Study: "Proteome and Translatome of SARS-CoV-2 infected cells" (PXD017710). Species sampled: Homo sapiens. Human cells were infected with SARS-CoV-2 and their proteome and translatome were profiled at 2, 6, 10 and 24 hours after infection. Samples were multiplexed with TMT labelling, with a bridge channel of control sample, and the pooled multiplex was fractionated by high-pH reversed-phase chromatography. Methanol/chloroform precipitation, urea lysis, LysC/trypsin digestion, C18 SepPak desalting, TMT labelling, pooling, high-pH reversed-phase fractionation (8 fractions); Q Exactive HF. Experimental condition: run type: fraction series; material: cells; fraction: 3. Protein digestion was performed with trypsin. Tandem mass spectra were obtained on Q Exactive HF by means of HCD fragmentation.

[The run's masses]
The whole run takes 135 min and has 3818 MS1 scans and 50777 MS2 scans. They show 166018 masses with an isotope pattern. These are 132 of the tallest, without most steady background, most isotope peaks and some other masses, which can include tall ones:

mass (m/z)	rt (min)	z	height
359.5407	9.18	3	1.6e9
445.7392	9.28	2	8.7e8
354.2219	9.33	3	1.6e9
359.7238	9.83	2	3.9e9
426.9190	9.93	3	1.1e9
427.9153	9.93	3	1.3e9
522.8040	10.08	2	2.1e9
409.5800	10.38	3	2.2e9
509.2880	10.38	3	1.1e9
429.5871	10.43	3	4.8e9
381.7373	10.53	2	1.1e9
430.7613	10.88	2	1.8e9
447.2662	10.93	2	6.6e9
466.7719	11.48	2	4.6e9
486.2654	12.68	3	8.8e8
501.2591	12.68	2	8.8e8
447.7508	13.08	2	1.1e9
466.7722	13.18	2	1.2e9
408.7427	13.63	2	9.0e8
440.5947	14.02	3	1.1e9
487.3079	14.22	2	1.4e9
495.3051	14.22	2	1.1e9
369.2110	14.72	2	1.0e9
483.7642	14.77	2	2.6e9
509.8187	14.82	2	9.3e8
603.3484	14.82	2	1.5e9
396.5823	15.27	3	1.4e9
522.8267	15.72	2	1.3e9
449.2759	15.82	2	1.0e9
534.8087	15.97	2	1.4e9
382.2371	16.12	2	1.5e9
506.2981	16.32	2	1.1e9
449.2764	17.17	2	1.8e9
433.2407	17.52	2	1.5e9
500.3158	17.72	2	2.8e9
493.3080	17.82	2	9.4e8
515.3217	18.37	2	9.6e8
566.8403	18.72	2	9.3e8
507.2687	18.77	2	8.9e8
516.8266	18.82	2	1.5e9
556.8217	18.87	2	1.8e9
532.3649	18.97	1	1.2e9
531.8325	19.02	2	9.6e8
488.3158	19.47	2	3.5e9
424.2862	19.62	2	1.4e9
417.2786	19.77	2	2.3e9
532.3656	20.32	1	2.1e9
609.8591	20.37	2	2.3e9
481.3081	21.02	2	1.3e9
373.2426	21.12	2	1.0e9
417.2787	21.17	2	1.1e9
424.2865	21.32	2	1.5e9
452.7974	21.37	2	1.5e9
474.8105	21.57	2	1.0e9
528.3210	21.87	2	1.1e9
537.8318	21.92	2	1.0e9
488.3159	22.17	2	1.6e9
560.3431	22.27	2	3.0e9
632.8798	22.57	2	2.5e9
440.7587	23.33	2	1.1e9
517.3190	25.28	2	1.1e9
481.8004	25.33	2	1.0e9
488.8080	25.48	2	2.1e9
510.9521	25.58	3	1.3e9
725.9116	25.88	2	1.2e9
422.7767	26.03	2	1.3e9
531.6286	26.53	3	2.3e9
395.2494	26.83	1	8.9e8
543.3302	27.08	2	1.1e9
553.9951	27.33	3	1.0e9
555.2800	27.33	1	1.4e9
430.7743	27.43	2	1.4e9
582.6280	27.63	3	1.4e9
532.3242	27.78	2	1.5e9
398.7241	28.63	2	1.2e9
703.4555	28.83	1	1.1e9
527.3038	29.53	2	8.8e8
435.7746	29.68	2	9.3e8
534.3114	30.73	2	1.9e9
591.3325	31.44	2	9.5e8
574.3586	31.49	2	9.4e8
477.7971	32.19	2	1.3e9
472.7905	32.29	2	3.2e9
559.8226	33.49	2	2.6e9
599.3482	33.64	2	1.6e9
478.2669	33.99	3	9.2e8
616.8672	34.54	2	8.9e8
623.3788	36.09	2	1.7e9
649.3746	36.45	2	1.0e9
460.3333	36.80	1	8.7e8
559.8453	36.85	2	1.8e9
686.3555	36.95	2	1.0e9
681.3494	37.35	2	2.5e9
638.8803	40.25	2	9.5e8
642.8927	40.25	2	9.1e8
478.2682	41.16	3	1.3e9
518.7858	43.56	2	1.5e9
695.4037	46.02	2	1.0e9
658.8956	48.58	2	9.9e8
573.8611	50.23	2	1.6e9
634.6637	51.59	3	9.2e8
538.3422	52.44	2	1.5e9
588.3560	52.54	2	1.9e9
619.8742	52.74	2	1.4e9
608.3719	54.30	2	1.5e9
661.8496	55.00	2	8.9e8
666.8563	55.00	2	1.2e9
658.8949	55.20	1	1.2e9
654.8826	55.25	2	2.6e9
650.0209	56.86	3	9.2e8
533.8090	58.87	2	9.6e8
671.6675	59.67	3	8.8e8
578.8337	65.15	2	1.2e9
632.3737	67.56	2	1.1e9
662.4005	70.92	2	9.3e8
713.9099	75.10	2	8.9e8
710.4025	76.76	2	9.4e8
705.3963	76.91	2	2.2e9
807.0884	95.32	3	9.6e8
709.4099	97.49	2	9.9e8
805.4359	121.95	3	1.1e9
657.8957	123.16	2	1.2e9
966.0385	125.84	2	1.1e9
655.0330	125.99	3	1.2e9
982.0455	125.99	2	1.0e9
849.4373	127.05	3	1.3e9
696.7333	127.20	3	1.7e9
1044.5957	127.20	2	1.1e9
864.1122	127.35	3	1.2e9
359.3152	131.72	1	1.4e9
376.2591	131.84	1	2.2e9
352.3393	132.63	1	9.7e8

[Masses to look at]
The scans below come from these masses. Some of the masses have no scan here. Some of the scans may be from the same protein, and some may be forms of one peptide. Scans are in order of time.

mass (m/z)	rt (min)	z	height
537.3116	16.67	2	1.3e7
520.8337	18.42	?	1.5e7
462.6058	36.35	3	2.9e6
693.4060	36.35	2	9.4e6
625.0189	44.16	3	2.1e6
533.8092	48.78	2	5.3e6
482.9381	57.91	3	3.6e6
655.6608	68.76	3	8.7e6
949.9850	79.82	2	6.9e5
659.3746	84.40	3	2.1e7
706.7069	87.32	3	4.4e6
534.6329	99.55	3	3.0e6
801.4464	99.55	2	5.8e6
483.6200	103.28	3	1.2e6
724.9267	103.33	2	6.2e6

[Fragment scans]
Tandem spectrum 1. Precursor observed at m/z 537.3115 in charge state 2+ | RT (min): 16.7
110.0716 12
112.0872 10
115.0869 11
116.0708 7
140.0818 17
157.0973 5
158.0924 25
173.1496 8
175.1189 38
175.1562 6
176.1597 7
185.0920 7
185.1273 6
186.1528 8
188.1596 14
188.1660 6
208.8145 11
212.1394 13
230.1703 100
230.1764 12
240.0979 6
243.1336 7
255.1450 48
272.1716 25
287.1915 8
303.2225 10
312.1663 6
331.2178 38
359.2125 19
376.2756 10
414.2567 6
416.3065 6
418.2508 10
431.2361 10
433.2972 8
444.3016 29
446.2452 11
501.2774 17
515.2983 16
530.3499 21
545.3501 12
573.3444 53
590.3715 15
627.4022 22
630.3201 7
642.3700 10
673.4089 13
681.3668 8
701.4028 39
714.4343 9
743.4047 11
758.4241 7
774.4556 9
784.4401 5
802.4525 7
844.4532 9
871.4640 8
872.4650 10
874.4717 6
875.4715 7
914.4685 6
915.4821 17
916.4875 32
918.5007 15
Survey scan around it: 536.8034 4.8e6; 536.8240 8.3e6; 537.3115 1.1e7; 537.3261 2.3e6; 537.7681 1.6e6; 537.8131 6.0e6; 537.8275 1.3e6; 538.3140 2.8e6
Assignments:
230.1703,whole tag
573.3444,b3
255.1450,y2-NH3
701.4028,b4
331.2178,b1
175.1189,y1
444.3016,b2
158.0924,y1-NH3
272.1716,y2
501.2774,y4
673.4089,a4
545.3501,a3
743.4047,y6
303.2225,a1
112.0872,immonium R-NH3
774.4556,a5
802.4525,b5
630.3201,y5
416.3065,a2
784.4401,b5-H2O
Candidate: (tmt)-TLEQTPR - very high, 99%
Protein: Nucleoside diphosphate phosphatase ENTPD5 (ENTPD5, O75356)

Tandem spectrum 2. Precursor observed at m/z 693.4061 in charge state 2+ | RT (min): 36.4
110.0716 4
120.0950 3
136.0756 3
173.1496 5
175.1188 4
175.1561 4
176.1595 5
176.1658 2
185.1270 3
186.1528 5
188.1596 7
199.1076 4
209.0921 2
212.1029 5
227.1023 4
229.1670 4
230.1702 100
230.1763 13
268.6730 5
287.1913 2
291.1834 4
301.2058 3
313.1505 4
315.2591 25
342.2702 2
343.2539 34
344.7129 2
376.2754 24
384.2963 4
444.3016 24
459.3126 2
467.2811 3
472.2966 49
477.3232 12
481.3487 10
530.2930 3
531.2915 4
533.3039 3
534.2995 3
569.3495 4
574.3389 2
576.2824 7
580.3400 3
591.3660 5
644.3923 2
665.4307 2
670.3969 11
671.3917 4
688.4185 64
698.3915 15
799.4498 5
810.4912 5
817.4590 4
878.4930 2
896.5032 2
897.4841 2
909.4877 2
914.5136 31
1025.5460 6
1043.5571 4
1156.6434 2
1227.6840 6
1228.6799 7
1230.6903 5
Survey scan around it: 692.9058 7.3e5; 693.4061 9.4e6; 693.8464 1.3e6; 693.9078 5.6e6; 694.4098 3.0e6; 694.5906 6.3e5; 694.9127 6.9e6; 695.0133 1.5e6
Assignments:
230.1702,whole tag
688.4185,y4
472.2966,b2
343.2539,b1
914.5136,y6
315.2591,a1
376.2754,y1
444.3016,a2
698.3915,b4
477.3232,y2
670.3969,a4
1025.5460,y7-H2O
591.3660,y3
212.1029,int PN
799.4498,y5-H2O
569.3495,b3
1043.5571,y7
671.3917,y4-NH3
313.1505,int PNT
199.1076,int EP-CO
227.1023,int EP
817.4590,y5
574.3389,y3-NH3
896.5032,y6-H2O
897.4841,y6-NH3
909.4877,b6
209.0921,int EP-H2O
459.3126,y2-H2O
344.7129,y4²⁺
Candidate: (tmt)-LEPEPNTK(tmt) - very high, 99%
Protein: Syntaxin-18 (STX18, Q9P2W9)

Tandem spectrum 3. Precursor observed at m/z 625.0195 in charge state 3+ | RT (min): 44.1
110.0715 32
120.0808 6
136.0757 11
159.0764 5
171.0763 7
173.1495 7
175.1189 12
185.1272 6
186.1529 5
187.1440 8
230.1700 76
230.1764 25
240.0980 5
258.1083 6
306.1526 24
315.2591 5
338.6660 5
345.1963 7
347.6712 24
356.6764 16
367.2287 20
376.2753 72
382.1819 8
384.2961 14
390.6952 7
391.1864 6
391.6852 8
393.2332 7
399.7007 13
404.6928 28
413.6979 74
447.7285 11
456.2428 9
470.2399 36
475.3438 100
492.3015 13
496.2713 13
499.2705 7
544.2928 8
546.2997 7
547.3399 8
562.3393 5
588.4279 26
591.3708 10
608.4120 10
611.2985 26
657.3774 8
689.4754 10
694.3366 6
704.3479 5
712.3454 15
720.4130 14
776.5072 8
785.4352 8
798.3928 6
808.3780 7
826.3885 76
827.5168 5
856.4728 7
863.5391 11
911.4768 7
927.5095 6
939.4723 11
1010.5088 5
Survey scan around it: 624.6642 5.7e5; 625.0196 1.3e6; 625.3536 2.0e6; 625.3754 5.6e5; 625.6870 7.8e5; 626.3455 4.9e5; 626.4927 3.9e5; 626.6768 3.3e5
Assignments:
475.3438,y2
826.3885,b5
230.1700,whole tag
413.6979,b5²⁺
376.2753,y1
470.2399,b6²⁺
110.0715,immonium H
404.6928,b5-H2O²⁺
611.2985,b3
588.4279,y3
306.1526,b3²⁺
347.6712,b4-H2O²⁺
367.2287,b1
356.6764,b4²⁺
712.3454,b4
496.2713,b2
939.4723,b6
863.5391,y6
689.4754,y4
776.5072,y5
911.4768,a6
808.3780,b5-H2O
798.3928,a5
185.1272,int LA
694.3366,b4-H2O
159.0764,int AS
1010.5088,b7
Candidate: (tmt)-HEDTNLASSTIVK(tmt) - very high, 99%
Protein: Beta-arrestin-2 (ARRB2, P32121)

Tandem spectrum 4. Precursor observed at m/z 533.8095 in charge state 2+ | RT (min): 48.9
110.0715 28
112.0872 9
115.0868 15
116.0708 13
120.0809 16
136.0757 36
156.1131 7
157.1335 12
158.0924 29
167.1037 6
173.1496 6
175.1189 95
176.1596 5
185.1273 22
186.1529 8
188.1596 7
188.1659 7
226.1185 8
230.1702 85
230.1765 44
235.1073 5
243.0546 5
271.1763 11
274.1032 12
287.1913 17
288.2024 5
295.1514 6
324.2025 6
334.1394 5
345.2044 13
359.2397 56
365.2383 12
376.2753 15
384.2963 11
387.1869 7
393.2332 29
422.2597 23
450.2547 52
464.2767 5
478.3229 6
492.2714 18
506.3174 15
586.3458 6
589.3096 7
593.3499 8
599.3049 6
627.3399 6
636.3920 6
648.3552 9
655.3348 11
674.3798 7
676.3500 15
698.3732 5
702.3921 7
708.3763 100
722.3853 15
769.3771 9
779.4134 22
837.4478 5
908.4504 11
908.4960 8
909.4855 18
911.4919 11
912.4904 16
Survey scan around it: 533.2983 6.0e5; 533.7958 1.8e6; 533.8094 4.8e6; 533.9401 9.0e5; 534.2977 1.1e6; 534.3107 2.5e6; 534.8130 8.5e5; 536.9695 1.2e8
Assignments:
708.3763,b4
175.1189,y1
230.1702,whole tag
359.2397,y3
136.0757,immonium Y
158.0924,y1-NH3
393.2332,b1
779.4134,b5
506.3174,b2
274.1032,int SDA
365.2383,a1
271.1763,y2-NH3
112.0872,immonium R-NH3
593.3499,b3
674.3798,y6
387.1869,int ISDA
478.3229,a2
288.2024,y2
Candidate: (tmt)-YISDALR - high, 95%
Protein: Microtubule-actin cross-linking factor 1, isoforms 1/2/3/4/5 (MACF1, Q9UPN3) (or a close relative)

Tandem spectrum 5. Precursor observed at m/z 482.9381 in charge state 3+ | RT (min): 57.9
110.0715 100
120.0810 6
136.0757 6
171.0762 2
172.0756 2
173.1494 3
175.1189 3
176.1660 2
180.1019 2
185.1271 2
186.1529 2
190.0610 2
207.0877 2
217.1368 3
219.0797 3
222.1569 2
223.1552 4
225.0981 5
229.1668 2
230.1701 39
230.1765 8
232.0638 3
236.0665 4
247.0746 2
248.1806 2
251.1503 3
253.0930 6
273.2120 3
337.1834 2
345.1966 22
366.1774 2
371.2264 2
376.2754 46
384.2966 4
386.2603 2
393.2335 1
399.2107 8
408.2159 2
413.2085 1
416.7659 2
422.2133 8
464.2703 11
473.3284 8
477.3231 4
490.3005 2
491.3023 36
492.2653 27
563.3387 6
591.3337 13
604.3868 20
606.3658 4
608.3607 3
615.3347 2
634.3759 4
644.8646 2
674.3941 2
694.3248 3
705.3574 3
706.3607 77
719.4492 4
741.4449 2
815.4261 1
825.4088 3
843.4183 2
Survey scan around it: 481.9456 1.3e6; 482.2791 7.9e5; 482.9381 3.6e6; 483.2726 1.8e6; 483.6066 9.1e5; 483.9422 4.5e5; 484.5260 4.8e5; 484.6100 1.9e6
Assignments:
110.0715,immonium H
706.3607,b4
376.2754,y1
230.1701,whole tag
491.3023,y2
492.2653,b2
345.1966,b1
604.3868,y3
591.3337,b3
464.2703,a2
422.2133,b5²⁺
120.0810,immonium F
253.0930,int DH
563.3387,a3
225.0981,int DH-CO
223.1552,int HL-CO
251.1503,int HL
825.4088,b5-H2O
371.2264,y4²⁺
366.1774,int DHL
843.4183,b5
741.4449,y4
413.2085,b5-H2O²⁺
815.4261,a5
Candidate: (tmt)-DFVDHLDK(tmt) - very high, 99%
Protein: Beta-arrestin-2 (ARRB2, P32121)

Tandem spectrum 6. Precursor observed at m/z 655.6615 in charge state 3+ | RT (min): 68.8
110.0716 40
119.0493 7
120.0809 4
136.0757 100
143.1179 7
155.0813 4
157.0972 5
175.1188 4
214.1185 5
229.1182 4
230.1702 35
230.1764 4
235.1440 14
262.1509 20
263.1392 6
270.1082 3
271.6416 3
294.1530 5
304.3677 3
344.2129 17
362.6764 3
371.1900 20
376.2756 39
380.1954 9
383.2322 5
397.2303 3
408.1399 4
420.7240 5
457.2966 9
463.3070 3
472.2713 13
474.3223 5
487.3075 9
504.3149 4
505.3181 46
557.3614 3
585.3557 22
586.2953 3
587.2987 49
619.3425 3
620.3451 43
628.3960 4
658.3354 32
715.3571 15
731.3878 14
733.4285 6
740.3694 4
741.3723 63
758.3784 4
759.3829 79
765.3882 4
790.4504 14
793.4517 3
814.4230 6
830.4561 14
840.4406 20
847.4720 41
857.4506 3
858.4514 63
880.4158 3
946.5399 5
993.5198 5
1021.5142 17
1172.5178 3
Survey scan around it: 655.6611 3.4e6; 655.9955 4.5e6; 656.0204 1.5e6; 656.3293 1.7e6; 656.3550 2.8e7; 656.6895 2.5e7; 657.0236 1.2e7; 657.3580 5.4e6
Assignments:
136.0757,immonium Y
110.0716,immonium H
230.1702,whole tag
585.3557,b3
262.1509,y2
344.2129,b1
457.2966,b2
175.1188,y1
120.0809,immonium F
765.3882,y6
408.1399,int YED
397.2303,b5²⁺
793.4517,b5
1172.5178,y9
557.3614,a3
880.4158,y7
Candidate: (tmt)-NLQAHYEDFLQDSR - very high, 99%
Protein: Microtubule-actin cross-linking factor 1, isoforms 1/2/3/4/5 (MACF1, Q9UPN3)
Further peaks fit a co-eluting peptide: (tmt)-NQDATVYVGGLDEK(tmt), 3+, precursor 656.35. Ions: y1 376.2756, b2 472.2713, y2 505.3181, b3 587.2987, y3 620.3451, b4 658.3354, y4 733.4285, b5 759.3829, y5 790.4504, y6 847.4720, b6 858.4514, y7 946.5399, b7 1021.5142

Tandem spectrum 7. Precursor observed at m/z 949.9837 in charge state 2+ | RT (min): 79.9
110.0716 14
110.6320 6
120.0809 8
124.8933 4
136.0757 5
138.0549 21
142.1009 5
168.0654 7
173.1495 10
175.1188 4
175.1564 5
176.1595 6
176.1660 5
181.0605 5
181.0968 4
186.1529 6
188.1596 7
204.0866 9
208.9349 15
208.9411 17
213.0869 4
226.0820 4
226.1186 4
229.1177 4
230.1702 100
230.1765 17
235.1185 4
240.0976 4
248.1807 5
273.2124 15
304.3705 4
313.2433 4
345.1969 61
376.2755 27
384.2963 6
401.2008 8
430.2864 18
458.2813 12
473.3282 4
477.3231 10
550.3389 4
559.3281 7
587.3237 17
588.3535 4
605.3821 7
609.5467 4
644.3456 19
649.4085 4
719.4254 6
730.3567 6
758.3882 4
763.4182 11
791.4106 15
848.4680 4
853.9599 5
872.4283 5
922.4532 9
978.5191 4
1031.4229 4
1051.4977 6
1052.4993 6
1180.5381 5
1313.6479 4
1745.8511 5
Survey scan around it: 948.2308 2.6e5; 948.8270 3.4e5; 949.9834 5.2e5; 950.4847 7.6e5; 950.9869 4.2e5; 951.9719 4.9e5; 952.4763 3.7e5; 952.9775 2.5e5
Assignments:
230.1702,whole tag
345.1969,b1
376.2755,y1
644.3456,b4
430.2864,a2
587.3237,b3
791.4106,b5
458.2813,b2
763.4182,a5
477.3231,y2
922.4532,b6
120.0809,immonium F
559.3281,a3
605.3821,y3
1052.4993,b7 13C
719.4254,y4
1051.4977,b7
1180.5381,b8
848.4680,y5
588.3535,y3-NH3
Candidate: (tmt)-DIEGFMEENQTK(tmt) - very high, 99%
Protein: Microtubule-actin cross-linking factor 1, isoforms 1/2/3/4/5 (MACF1, Q9UPN3)

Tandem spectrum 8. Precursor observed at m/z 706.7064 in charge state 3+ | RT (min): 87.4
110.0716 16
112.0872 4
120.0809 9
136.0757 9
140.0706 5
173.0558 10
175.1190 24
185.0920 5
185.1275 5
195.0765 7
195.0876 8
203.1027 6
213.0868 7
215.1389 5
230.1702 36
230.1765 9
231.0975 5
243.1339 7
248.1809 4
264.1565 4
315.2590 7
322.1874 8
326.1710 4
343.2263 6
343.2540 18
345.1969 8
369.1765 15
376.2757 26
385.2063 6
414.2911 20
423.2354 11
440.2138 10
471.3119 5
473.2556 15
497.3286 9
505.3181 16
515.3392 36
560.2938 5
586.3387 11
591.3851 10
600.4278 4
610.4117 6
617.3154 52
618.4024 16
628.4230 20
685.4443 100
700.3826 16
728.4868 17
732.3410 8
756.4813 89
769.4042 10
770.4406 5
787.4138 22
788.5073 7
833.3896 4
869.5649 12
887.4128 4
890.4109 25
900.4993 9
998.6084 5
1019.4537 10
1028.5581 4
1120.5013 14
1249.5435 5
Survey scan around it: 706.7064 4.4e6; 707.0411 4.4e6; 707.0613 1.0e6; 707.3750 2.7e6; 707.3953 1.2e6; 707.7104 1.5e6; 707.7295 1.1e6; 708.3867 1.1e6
Assignments:
685.4443,b5
756.4813,b6
617.3154,y5
230.1702,whole tag
515.3392,b3
890.4109,y8
175.1190,y1
414.2911,b2
628.4230,b4
343.2540,b1
728.4868,a6
110.0716,immonium H
1120.5013,y10
869.5649,b7
423.2354,y3
173.0558,int DG
1019.4537,y9
120.0809,immonium F
497.3286,b3-H2O
195.0876,int GH
322.1874,y2
732.3410,y6
213.0868,int ET-H2O
243.1339,int LE
315.2590,a1
203.1027,int ET-CO
610.4117,b4-H2O
998.6084,b8
215.1389,int TL
185.1275,int AL
231.0975,int ET
560.2938,y4
1249.5435,y11
600.4278,a4
833.3896,y7
112.0872,immonium R-NH3
Candidate: (tmt)-LATLGALETEGTDGHTFR - very high, 99%
Protein: Nucleoside diphosphate phosphatase ENTPD5 (ENTPD5, O75356)

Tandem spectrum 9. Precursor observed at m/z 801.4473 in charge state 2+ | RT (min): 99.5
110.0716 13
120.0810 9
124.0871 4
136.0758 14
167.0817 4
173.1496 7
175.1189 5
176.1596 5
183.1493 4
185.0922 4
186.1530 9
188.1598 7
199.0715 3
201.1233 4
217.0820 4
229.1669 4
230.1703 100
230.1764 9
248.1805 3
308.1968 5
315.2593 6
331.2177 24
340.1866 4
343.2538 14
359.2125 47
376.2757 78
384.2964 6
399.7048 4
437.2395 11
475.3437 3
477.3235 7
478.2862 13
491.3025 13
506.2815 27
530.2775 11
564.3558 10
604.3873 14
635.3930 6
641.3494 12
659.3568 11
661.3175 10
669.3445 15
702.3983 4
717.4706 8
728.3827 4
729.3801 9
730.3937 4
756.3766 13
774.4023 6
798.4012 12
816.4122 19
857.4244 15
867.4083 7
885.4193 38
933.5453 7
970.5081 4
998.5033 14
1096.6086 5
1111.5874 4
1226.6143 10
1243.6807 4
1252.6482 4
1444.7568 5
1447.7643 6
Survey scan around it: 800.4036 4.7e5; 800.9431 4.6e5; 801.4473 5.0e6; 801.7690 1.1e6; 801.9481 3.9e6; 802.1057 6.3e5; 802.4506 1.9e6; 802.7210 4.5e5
Assignments:
230.1703,whole tag
376.2757,y1
359.2125,b1
885.4193,b5
506.2815,b2
331.2177,a1
669.3445,b3
857.4244,a5
998.5033,b6
604.3873,y3
136.0758,immonium Y
491.3025,y2
756.3766,b4
478.2862,a2
641.3494,a3
1226.6143,b8
120.0810,immonium F
717.4706,y4
867.4083,b5-H2O
933.5453,y6
1096.6086,y7
217.0820,int SE
970.5081,a6
1111.5874,b7
1243.6807,y8
728.3827,a4
199.0715,int SE-H2O
Candidate: (tmt)-EFYSEILDK(tmt) - very high, 99%
Protein: Large ribosomal subunit protein bL28m (MRPL28, Q13084)

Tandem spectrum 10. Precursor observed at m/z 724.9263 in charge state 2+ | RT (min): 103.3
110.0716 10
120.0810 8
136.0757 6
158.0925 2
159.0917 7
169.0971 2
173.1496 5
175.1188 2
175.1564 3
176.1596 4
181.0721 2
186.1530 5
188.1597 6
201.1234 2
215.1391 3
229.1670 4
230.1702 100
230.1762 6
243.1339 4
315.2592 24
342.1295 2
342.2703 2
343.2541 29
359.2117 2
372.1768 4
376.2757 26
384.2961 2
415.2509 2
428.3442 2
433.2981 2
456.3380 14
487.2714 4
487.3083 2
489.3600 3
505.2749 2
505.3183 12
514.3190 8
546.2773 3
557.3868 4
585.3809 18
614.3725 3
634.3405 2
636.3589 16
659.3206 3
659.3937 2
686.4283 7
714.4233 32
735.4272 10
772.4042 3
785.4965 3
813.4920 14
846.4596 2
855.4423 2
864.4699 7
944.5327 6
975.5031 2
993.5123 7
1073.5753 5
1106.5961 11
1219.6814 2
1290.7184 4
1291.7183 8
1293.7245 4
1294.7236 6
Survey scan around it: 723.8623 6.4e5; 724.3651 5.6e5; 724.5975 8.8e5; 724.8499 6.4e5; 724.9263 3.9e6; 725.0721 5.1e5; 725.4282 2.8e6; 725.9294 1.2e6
Assignments:
230.1702,whole tag
714.4233,b4
343.2541,b1
376.2757,y1
315.2592,a1
585.3809,b3
636.3589,y3
456.3380,b2
813.4920,b5
505.3183,y2
1106.5961,y7
735.4272,y4
686.4283,a4
993.5123,y6
864.4699,y5
944.5327,b6
1073.5753,b7
243.1339,int LE
372.1768,int LEE
557.3868,a3
215.1391,int LE-CO
785.4965,a5
359.2117,y4-H2O²⁺
846.4596,y5-H2O
975.5031,y6-H2O
428.3442,a2
487.3083,y2-H2O
Candidate: (tmt)-ILEEVMEK(tmt) - very high, 99%
Protein: Endoplasmic reticulum junction formation protein lunapark (LNPK, Q9C0E8)

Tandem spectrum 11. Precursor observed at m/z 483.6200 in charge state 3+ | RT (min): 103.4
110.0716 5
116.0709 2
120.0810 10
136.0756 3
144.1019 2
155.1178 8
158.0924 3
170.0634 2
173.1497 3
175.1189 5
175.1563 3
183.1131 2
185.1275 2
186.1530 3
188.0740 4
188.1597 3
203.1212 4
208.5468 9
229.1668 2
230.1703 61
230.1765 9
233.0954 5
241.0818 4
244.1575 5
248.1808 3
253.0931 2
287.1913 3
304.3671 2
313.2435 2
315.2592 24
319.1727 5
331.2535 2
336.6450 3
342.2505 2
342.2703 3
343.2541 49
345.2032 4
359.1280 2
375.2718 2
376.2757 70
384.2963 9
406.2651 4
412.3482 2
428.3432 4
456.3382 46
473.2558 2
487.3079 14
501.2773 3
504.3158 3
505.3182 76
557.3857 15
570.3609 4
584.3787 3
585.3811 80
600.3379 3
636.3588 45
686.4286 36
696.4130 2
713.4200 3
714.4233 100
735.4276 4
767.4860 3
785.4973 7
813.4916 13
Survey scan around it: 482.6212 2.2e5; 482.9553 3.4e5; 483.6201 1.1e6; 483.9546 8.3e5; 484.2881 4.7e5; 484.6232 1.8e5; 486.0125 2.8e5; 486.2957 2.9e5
The same neutral mass as scan 10, at another charge and at about the same time. Recurring here: that scan's b2, b3, b4, b5, y1, y2, y3 and y4.
Assignments:
714.4233,b4
585.3811,b3
505.3182,y2
376.2757,y1
230.1703,whole tag
343.2541,b1
456.3382,b2
636.3588,y3
686.4286,a4
315.2592,a1
557.3857,a3
487.3079,y2-H2O
813.4916,b5
785.4973,a5
244.1575,y2-H2O²⁺
428.3432,a2
735.4276,y4
696.4130,b4-H2O
Candidate: (tmt)-ILEEVMEK(tmt) - very high, 99%
Protein: Endoplasmic reticulum junction formation protein lunapark (LNPK, Q9C0E8)

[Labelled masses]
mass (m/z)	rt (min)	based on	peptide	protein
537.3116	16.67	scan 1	(tmt)-TLEQTPR	ENTPD5
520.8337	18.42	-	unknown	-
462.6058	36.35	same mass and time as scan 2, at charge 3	(tmt)-LEPEPNTK(tmt)	STX18
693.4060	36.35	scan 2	(tmt)-LEPEPNTK(tmt)	STX18
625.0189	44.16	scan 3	(tmt)-HEDTNLASSTIVK(tmt)	ARRB2
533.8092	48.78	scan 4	(tmt)-YISDALR	MACF1 (or a close relative)
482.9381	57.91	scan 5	(tmt)-DFVDHLDK(tmt)	ARRB2
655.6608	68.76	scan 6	(tmt)-NLQAHYEDFLQDSR	MACF1
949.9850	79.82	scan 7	(tmt)-DIEGFMEENQTK(tmt)	MACF1
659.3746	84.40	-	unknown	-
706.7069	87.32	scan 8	(tmt)-LATLGALETEGTDGHTFR	ENTPD5
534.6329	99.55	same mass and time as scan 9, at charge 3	(tmt)-EFYSEILDK(tmt)	MRPL28
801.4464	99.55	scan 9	(tmt)-EFYSEILDK(tmt)	MRPL28
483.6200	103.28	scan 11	(tmt)-ILEEVMEK(tmt)	LNPK
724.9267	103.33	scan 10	(tmt)-ILEEVMEK(tmt)	LNPK

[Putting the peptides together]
- Scans 1 and 8: 2 peptides of Nucleoside diphosphate phosphatase ENTPD5 (ENTPD5, O75356). These scans cover residues 216-222 and 252-269 of its 428 residues.
- Scans 3 and 5: 2 peptides of Beta-arrestin-2 (ARRB2, P32121). These scans cover residues 27-34 and 296-308 of its 409 residues.
- Scans 4, 6 and 7: 3 peptides of Microtubule-actin cross-linking factor 1, isoforms 1/2/3/4/5 (MACF1, Q9UPN3). These scans cover residues 992-1005, 1405-1411 and 3679-3690 of its 7388 residues. 1 of the peptides could also come from a close relative.